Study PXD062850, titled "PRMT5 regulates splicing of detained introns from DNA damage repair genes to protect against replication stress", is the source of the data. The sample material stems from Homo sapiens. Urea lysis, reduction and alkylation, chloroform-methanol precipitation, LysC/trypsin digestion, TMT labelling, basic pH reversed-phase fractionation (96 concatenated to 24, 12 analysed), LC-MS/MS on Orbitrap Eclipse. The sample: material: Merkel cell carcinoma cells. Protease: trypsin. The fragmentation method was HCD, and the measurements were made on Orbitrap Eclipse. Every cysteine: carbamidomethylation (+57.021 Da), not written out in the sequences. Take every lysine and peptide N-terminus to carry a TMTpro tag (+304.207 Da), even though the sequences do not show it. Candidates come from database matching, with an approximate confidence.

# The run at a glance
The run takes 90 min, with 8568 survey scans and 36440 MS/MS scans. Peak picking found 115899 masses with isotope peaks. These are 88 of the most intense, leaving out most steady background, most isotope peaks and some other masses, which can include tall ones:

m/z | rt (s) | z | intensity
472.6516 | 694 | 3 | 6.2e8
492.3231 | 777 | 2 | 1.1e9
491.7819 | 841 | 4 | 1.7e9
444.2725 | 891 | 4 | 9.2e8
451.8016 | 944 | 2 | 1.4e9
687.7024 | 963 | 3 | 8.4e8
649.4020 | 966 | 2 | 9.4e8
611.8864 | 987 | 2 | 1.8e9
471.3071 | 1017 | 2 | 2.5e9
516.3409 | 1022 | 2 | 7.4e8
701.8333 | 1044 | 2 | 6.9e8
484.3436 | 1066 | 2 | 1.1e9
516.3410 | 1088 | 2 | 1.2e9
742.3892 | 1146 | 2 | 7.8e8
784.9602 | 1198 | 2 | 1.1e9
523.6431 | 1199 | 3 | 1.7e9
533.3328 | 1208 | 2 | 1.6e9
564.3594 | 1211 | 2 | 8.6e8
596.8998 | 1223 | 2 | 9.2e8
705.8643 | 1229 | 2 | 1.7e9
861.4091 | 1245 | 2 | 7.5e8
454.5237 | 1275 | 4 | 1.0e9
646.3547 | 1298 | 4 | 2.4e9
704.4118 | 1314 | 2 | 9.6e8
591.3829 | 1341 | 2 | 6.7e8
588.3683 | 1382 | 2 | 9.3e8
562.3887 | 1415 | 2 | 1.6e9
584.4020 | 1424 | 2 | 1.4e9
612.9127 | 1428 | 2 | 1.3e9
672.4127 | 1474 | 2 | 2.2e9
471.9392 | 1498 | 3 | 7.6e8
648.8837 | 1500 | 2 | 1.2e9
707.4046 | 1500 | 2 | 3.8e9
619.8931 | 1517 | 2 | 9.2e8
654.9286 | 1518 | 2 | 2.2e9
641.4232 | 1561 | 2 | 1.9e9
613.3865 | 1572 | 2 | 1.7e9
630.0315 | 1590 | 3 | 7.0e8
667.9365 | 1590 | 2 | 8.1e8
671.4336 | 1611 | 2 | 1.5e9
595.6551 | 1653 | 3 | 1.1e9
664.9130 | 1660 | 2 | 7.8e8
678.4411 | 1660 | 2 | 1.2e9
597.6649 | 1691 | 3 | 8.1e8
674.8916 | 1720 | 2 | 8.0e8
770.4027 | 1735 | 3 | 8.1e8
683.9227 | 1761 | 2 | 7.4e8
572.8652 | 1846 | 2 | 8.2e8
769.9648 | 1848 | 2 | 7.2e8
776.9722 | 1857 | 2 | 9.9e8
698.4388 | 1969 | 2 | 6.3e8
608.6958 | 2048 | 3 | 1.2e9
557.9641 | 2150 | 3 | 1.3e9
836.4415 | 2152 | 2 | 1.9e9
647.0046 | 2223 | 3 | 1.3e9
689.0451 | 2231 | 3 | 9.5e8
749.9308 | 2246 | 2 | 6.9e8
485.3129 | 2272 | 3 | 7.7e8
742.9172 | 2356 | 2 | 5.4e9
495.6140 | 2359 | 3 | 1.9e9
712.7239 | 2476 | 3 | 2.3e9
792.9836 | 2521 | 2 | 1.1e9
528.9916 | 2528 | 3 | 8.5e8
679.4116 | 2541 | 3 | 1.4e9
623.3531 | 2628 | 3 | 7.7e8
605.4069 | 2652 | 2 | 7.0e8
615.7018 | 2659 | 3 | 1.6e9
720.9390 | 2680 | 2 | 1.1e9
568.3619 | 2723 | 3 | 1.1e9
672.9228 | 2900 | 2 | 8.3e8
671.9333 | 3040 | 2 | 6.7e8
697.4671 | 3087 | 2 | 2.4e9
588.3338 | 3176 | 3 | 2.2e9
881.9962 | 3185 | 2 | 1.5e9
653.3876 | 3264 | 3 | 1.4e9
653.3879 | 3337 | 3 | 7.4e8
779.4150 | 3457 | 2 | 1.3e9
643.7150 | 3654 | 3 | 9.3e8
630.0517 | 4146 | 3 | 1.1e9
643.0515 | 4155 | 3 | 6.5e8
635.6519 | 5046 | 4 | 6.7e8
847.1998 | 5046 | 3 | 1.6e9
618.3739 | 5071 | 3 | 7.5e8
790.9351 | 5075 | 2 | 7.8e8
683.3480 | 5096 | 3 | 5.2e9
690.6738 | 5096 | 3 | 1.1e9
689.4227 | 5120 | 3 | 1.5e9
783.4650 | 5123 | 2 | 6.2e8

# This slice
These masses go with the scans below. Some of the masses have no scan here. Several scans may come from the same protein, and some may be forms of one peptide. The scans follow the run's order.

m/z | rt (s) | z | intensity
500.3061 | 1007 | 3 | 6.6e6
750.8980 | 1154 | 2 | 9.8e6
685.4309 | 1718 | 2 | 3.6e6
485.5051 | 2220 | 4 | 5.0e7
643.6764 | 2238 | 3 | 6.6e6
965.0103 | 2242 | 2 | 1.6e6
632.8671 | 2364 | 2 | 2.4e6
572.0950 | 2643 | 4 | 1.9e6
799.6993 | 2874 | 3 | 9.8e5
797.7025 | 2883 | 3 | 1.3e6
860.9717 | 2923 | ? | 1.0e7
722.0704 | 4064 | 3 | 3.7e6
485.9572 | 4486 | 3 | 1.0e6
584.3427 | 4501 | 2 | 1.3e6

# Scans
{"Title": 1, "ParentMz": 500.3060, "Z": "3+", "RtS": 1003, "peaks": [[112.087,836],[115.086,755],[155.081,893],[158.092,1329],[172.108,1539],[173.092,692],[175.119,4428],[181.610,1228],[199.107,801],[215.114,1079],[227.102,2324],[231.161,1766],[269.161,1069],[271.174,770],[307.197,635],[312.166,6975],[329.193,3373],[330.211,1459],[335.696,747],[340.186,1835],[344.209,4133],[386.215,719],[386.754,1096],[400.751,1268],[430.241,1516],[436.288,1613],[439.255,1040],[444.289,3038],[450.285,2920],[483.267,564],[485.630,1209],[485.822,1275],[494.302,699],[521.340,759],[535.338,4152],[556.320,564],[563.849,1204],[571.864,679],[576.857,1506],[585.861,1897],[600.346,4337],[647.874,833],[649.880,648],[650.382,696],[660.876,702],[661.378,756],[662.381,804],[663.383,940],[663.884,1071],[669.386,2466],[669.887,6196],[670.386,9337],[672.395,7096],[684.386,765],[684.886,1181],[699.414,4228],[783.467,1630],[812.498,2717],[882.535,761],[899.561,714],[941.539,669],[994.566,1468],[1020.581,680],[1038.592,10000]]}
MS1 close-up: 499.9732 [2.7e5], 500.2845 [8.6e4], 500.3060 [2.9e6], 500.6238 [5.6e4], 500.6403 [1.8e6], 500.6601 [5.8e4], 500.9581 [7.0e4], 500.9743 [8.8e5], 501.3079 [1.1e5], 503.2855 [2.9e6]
Candidate sequences:
1. RPEIVVATPGR [very strong]
Protein: ATP-dependent RNA helicase DDX24 (DDX24, Q9GZR7)
Peak assignments: 112.087 = immonium R-NH3, 155.081 = int. PG, 158.092 = y1-NH3, 173.092 = int. AT, 175.119 = y1, 199.107 = int. TP, 215.114 = y2-NH3, 227.102 = int. PE, 231.161 = b1(2+), 271.174 = b2-NH3(2+), 312.166 = y3-NH3, 329.193 = y3, 335.696 = b3-NH3(2+), 340.186 = int. PEI, 344.209 = b3(2+), 400.751 = b4(2+), 430.241 = y4, 439.255 = int. PEIV, 450.285 = b5(2+), 483.267 = y5-H2O, 494.302 = precursor-H2O(3+), 535.338 = b7(2+), 576.857 = b8-H2O(2+), 585.861 = b8(2+), 600.346 = y6, 670.386 = b3-NH3, 699.414 = y7, 783.467 = b4-NH3, 812.498 = y8, 882.535 = b5-NH3, 899.561 = b5, 941.539 = y9, 1020.581 = y10-H2O, 1038.592 = y10

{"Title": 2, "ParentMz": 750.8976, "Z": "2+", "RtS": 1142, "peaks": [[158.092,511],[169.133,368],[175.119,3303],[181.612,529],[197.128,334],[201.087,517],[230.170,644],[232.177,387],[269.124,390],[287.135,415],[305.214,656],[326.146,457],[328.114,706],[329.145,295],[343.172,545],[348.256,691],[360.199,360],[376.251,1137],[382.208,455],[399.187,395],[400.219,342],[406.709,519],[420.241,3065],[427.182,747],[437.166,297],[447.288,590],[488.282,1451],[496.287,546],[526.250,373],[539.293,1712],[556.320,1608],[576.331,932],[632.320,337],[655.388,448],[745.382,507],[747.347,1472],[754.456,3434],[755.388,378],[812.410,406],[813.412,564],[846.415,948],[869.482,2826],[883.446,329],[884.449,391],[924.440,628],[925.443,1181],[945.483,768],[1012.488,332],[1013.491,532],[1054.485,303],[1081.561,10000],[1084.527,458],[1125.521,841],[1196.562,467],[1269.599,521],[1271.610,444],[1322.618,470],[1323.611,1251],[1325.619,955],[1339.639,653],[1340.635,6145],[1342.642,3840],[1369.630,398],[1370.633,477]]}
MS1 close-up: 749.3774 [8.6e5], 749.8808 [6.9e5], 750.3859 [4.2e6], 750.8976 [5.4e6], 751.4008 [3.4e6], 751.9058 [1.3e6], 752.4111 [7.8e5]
Candidate sequences:
1. DPDDVVPVGQR [strong]
Protein: Integral membrane protein 2B (ITM2B, Q9Y287)
Peak assignments: 158.092 = y1-NH3, 169.133 = int. VP-CO, 175.119 = y1, 197.128 = int. VP, 305.214 = cleaved tag, 328.114 = int. PDD, 343.172 = y3-NH3, 360.199 = y3, 382.208 = int. PVGQ, 420.241 = b1, 427.182 = int. PDDV, 526.250 = int. PDDVV, 539.293 = y5-NH3, 556.320 = y5, 632.320 = b3, 655.388 = y6, 747.347 = b4, 754.456 = y7, 846.415 = b5, 869.482 = y8, 945.483 = b6, 1081.561 = y10

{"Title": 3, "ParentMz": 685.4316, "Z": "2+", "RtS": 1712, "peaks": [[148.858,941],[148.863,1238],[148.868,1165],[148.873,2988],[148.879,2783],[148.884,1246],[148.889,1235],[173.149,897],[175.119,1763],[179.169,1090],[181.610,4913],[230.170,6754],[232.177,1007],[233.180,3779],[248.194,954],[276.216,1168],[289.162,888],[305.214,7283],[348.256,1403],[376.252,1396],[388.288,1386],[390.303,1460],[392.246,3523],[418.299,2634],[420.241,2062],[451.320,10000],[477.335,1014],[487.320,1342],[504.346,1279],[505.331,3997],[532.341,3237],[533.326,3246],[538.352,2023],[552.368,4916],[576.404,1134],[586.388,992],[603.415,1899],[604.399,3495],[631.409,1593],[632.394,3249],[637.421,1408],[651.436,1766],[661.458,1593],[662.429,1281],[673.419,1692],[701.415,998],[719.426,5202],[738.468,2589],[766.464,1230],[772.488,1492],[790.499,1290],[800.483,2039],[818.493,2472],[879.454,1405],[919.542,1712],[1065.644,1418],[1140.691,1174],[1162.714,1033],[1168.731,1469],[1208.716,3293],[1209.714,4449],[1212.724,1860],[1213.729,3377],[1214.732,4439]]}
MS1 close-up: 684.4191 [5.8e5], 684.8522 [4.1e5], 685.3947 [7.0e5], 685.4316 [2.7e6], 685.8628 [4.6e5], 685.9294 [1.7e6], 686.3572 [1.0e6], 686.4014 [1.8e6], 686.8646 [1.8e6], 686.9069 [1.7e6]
Candidate sequences:
1. ISVDVTK [weak]
2. ISVVDTK [very weak]
Peak assignments (top candidate): 305.214 = cleaved tag, 390.303 = a1, 418.299 = b1, 451.320 = y1, 477.335 = a2, 487.320 = b2-H2O, 505.331 = b2, 552.368 = y2, 576.404 = a3, 586.388 = b3-H2O, 604.399 = b3, 651.436 = y3, 701.415 = b4-H2O, 719.426 = b4, 766.464 = y4, 790.499 = a5, 800.483 = b5-H2O, 818.493 = b5, 919.542 = b6

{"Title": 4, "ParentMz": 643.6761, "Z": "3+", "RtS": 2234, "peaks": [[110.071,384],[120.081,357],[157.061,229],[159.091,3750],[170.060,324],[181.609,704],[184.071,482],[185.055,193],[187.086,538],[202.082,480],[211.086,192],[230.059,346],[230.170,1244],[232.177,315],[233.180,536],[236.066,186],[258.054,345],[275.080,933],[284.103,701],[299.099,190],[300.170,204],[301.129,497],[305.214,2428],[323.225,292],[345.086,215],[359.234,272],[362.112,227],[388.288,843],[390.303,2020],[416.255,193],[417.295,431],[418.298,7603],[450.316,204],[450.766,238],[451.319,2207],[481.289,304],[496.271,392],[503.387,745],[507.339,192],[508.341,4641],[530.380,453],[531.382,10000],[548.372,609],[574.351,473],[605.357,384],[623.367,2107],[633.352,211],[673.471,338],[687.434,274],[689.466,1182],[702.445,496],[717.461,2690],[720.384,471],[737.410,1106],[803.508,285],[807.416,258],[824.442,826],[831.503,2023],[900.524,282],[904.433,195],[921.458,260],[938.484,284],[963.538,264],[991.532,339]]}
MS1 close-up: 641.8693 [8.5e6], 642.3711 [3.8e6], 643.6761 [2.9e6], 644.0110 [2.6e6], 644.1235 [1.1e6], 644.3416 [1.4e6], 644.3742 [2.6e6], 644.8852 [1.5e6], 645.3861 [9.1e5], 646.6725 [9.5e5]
Candidate sequences:
1. LLWNCNSNDGK [very strong]
Protein: Ribosome-releasing factor 2, mitochondrial (GFM2, Q969S9)
Peak assignments: 159.091 = immonium W, 184.071 = int. NS-H2O, 202.082 = int. NS, 275.080 = int. NC, 300.170 = int. LW, 301.129 = int. WN, 305.214 = cleaved tag, 362.112 = int. CNS, 390.303 = a1, 418.298 = b1, 451.319 = y1, 503.387 = a2, 508.341 = y2, 531.382 = b2, 605.357 = y3-H2O, 623.367 = y3, 689.466 = a3, 717.461 = b3, 720.384 = y4-NH3, 737.410 = y4, 803.508 = a4, 807.416 = y5-NH3, 824.442 = y5, 831.503 = b4, 921.458 = y6-NH3, 938.484 = y6, 963.538 = a5, 991.532 = b5

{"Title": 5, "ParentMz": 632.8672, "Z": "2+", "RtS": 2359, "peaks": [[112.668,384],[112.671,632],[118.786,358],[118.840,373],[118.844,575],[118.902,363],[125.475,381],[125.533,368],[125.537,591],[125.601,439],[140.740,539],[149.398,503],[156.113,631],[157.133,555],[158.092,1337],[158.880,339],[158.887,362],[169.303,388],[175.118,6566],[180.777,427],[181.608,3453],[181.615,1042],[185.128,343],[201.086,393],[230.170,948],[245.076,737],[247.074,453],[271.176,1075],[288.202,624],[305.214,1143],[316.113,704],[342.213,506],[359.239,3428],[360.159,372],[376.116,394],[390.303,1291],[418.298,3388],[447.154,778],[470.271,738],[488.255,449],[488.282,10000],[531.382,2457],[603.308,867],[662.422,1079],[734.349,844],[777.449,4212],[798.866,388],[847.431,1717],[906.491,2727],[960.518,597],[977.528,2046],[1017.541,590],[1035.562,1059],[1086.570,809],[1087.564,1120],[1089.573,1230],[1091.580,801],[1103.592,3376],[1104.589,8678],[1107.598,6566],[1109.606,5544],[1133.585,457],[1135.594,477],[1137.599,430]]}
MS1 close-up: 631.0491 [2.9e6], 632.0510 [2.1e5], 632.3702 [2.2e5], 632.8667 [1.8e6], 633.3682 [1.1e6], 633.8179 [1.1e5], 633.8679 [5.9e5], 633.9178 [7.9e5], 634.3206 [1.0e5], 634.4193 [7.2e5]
Candidate sequences:
1. LIMDEALR [very strong]
Protein: Kelch-like protein 25 (KLHL25, Q9H0H3)
Peak assignments: 157.133 = int. AL-CO, 158.092 = y1-NH3, 175.118 = y1, 185.128 = int. AL, 201.086 = int. EA, 245.076 = int. DE, 247.074 = int. MD, 271.176 = y2-NH3, 288.202 = y2, 305.214 = cleaved tag, 316.113 = int. DEA, 342.213 = y3-NH3, 359.239 = y3, 360.159 = int. IMD, 376.116 = int. MDE, 390.303 = a1, 418.298 = b1, 447.154 = int. MDEA, 470.271 = y4-H2O, 488.282 = y4, 531.382 = b2, 603.308 = y5, 662.422 = b3, 734.349 = y6, 777.449 = b4, 847.431 = y7, 906.491 = b5, 977.528 = b6

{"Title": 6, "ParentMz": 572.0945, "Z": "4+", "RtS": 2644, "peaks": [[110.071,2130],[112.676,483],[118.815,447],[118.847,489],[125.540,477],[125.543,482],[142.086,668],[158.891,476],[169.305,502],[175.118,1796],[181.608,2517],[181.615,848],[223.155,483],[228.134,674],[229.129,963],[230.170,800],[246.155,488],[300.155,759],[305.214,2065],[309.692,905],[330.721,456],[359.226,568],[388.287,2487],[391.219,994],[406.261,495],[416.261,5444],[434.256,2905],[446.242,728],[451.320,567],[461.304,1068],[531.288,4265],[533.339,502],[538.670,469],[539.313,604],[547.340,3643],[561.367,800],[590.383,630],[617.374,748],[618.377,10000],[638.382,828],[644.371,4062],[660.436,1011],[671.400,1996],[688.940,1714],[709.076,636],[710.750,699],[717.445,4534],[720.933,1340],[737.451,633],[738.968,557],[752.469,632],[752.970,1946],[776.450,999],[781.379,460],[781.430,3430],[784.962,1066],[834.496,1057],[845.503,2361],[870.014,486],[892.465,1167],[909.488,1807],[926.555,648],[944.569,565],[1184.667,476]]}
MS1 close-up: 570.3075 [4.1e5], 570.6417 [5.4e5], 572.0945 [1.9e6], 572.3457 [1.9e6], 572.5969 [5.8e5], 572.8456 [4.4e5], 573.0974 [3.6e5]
Candidate sequences:
1. ELAVQVKQHIDAVAR [very strong]
Protein: ATP-dependent RNA helicase DDX24 (DDX24, Q9GZR7)
Peak assignments: 110.071 = immonium H, 175.118 = y1, 228.134 = int. VQ, 229.129 = y2-NH3, 246.155 = y2, 300.155 = int. IDA, 305.214 = cleaved tag, 391.219 = y7(2+), 406.261 = a1, 416.261 = y4, 434.256 = b1, 446.242 = y8-H2O(2+), 531.288 = y5, 547.340 = b2, 561.367 = int. KQ, 590.383 = a3, 618.377 = b3, 644.371 = y6, 660.436 = int. QVK, 671.400 = y9(2+), 688.940 = b7(2+), 717.445 = b4, 720.933 = y10(2+), 752.970 = b8(2+), 776.450 = y11-NH3(2+), 781.430 = y7, 784.962 = y11(2+), 834.496 = y12(2+), 845.503 = b5, 870.014 = y13(2+), 892.465 = y8-NH3, 909.488 = y8, 926.555 = y14(2+), 944.569 = b6

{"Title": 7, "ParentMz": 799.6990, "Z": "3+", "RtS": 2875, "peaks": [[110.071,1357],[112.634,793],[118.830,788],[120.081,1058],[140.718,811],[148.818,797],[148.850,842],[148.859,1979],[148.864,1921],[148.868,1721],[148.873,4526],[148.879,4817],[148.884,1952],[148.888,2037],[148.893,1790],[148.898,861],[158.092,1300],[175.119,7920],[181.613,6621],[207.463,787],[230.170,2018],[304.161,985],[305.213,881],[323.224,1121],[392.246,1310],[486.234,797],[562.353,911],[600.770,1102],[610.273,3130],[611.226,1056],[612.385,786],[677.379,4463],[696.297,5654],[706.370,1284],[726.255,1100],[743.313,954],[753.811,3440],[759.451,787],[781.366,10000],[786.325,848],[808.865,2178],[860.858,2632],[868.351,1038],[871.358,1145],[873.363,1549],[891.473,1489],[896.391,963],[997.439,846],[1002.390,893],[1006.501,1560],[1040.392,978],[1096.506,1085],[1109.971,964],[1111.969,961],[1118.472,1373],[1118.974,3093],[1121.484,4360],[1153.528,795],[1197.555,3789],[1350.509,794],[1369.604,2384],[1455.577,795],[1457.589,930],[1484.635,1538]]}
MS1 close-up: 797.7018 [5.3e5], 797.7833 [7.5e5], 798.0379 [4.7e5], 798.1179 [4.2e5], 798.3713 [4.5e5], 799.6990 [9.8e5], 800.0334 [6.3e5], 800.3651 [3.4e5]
Candidate sequences:
1. SLGDVDDGDTVTDFMAQER with a sodium ion in place of a proton (+21.982 Da) (unlocalised) [strong]
Protein: Ribosome-releasing factor 2, mitochondrial (GFM2, Q969S9)
Peak assignments: 120.081 = immonium F, 158.092 = y1-NH3, 175.119 = y1, 304.161 = y2, 305.213 = cleaved tag, 392.246 = b1, 486.234 = y4-NH3, 562.353 = b3, 677.379 = b4, 696.297 = y12(2+), 753.811 = y13(2+), 781.366 = y6, 860.858 = y15(2+), 891.473 = b6, 896.391 = y7, 997.439 = y8, 1006.501 = b7, 1096.506 = y9, 1197.555 = y10

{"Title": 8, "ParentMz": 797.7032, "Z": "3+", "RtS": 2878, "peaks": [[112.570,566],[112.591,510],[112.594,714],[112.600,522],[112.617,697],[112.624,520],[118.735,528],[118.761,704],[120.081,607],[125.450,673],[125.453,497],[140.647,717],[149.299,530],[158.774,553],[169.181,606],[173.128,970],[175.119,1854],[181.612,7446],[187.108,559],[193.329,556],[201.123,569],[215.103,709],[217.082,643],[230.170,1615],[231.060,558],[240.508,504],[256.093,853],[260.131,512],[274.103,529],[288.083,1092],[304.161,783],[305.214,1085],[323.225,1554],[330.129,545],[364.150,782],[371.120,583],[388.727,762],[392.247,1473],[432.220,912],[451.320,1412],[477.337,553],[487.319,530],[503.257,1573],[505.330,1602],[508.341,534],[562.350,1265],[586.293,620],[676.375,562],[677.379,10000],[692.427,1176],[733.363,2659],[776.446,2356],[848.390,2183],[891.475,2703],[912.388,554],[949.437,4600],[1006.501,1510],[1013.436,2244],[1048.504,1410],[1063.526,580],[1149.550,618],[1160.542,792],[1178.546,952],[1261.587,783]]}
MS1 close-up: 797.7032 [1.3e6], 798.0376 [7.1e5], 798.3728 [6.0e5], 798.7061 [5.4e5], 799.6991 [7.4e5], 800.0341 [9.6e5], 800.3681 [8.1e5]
Compared with scan 7, this peptide measures about 5.99 Da lighter. The peaks in common include that scan's b1, b3, b4, b6, b7, y1 and y2.
Candidate sequences:
1. SLGDVDDGDTVTDFM(+15.99)AQER [very strong]
Protein: Ribosome-releasing factor 2, mitochondrial (GFM2, Q969S9)
Peak assignments: 120.081 = immonium F, 173.128 = int. TV-CO, 175.119 = y1, 187.108 = int. DV-CO, 201.123 = int. TV, 215.103 = int. DV, 217.082 = int. DT, 231.060 = int. DD, 256.093 = int. GDT-H2O, 274.103 = int. GDT, 288.083 = int. DDG, 304.161 = y2, 305.214 = cleaved tag, 330.129 = int. DVD, 364.150 = int. TDF, 392.247 = b1, 432.220 = y3, 477.337 = a2, 487.319 = b2-H2O, 503.257 = y4, 505.330 = b2, 562.350 = b3, 586.293 = y5-CH4SO, 677.379 = b4, 733.363 = y6-CH4SO, 776.446 = b5, 848.390 = y7-CH4SO, 891.475 = b6, 912.388 = y7, 949.437 = y8-CH4SO, 1006.501 = b7, 1013.436 = y8, 1048.504 = y9-CH4SO, 1063.526 = b8, 1149.550 = y10-CH4SO, 1160.542 = b9-H2O, 1178.546 = b9, 1261.587 = b10-H2O

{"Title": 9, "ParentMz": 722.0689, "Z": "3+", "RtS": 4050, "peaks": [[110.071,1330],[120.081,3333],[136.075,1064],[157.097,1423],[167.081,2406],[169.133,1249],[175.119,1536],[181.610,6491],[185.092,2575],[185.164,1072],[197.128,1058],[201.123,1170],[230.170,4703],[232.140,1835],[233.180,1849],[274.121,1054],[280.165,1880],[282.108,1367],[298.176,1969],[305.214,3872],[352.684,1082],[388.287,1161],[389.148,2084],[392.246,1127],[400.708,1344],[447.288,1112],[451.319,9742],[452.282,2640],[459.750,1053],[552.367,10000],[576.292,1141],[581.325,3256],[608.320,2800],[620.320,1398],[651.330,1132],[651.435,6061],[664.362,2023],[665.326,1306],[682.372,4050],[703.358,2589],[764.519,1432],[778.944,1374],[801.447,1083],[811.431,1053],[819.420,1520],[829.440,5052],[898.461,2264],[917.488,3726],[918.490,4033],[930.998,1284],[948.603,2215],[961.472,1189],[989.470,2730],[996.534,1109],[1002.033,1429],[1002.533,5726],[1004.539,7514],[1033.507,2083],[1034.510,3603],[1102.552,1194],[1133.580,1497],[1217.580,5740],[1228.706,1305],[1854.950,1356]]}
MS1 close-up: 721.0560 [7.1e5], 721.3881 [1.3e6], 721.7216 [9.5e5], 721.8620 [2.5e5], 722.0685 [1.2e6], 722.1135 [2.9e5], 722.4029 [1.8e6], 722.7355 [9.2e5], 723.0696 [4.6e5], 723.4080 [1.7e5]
Candidate sequences:
1. STDQTVLEELASIK, carrying a sodium ion in place of a proton (+21.982 Da) at an undetermined site [very weak]
Protein: Ran-binding protein 9 (RANBP9, Q96S59), if the peptide is right
Peak assignments: 305.214 = cleaved tag, 392.246 = b1, 451.319 = y1, 608.320 = b3, 651.435 = y3, 778.944 = y11(2+), 819.420 = b5-H2O, 918.490 = b6-H2O, 1228.706 = y8

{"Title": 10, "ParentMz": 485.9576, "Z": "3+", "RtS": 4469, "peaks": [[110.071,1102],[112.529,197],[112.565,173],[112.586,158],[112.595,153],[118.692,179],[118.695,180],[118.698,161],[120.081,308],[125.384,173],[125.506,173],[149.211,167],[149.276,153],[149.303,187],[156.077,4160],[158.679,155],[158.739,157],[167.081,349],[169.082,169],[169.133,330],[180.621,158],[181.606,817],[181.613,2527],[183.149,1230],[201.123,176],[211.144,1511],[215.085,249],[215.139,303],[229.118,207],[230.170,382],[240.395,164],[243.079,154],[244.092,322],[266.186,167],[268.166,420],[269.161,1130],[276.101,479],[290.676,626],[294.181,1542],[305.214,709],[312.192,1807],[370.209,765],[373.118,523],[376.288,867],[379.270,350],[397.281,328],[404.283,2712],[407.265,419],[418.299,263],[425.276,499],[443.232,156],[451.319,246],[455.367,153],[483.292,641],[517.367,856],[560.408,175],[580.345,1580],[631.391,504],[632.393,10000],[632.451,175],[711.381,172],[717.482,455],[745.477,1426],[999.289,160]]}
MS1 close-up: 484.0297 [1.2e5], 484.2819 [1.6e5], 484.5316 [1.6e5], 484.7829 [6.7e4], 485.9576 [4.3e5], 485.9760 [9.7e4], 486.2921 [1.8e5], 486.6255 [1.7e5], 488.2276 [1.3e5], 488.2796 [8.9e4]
Candidate sequences:
1. VLDIMPLTLH [very strong]
Protein: ATP-dependent RNA helicase DDX24 (DDX24, Q9GZR7)
Peak assignments: 110.071 = immonium H, 156.077 = y1, 183.149 = int. PL-CO, 201.123 = int. LD-CO, 211.144 = int. PL, 215.139 = int. LT, 229.118 = int. LD, 269.161 = y2, 290.676 = y5(2+), 294.181 = int. PLT-H2O, 305.214 = cleaved tag, 312.192 = int. PLT, 370.209 = y3, 376.288 = a1, 404.283 = b1, 425.276 = int. PLTL, 443.232 = int. MPLT, 483.292 = y4, 517.367 = b2, 580.345 = y5, 632.393 = b3, 711.381 = y6, 717.482 = a4, 745.477 = b4

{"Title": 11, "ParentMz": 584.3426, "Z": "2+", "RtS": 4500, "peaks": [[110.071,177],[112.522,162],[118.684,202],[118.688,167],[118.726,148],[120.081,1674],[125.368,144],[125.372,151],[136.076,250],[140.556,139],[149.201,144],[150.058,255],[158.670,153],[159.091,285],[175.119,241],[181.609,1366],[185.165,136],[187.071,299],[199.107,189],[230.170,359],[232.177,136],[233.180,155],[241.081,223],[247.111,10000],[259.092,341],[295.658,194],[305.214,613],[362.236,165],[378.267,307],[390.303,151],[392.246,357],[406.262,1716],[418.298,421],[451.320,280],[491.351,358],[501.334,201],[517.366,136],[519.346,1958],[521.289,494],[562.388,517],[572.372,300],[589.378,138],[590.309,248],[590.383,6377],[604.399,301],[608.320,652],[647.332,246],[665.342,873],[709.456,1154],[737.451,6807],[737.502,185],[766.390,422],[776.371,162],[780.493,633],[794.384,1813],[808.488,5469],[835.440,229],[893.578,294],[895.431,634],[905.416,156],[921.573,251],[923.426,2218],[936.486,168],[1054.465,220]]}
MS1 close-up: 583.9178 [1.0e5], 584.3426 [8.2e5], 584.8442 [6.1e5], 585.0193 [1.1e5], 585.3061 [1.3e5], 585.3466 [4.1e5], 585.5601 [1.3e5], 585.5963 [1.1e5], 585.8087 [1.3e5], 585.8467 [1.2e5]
Candidate sequences:
1. TLAFAIPM [very strong]
Protein: ATP-dependent RNA helicase DDX24 (DDX24, Q9GZR7)
Peak assignments: 120.081 = immonium F, 150.058 = y1, 247.111 = y2, 305.214 = cleaved tag, 378.267 = a1, 406.262 = b1, 491.351 = a2, 501.334 = b2-H2O, 519.346 = b2, 562.388 = a3, 572.372 = b3-H2O, 590.383 = b3, 709.456 = a4, 737.451 = b4, 780.493 = a5, 808.488 = b5, 893.578 = a6, 921.573 = b6

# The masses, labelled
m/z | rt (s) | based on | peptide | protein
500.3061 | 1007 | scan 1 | RPEIVVATPGR | DDX24
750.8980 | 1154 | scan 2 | DPDDVVPVGQR | ITM2B
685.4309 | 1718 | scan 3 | ISVDVTK (only a guess) | -
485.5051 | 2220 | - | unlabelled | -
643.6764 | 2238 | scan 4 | LLWNCNSNDGK | GFM2
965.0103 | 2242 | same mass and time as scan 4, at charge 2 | LLWNCNSNDGK | GFM2
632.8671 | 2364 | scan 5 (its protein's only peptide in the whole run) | LIMDEALR | KLHL25 (rests on one peptide)
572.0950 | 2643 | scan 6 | ELAVQVKQHIDAVAR | DDX24
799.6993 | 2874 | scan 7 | SLGDVDDGDTVTDFMAQER, carrying a sodium ion in place of a proton (+21.982 Da) at an undetermined site | GFM2
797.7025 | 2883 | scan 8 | SLGDVDDGDTVTDFM(+15.99)AQER | GFM2
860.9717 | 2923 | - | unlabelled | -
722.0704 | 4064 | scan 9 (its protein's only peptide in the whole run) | STDQTVLEELASIK, carrying a sodium ion in place of a proton (+21.982 Da) at an undetermined site (only a guess) | RANBP9, if the peptide is right (rests on one peptide)
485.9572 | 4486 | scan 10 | VLDIMPLTLH | DDX24
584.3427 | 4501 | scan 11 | TLAFAIPM | DDX24

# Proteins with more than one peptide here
- Scans 1, 6, 10 and 11: 4 peptides of ATP-dependent RNA helicase DDX24 (DDX24, Q9GZR7). These scans cover residues 244-251, 398-412, 437-447 and 609-618 of its 859 residues.
- Scans 4, 7 and 8: 2 peptides of Ribosome-releasing factor 2, mitochondrial (GFM2, Q969S9). These scans cover residues 99-117 and 244-254 of its 779 residues.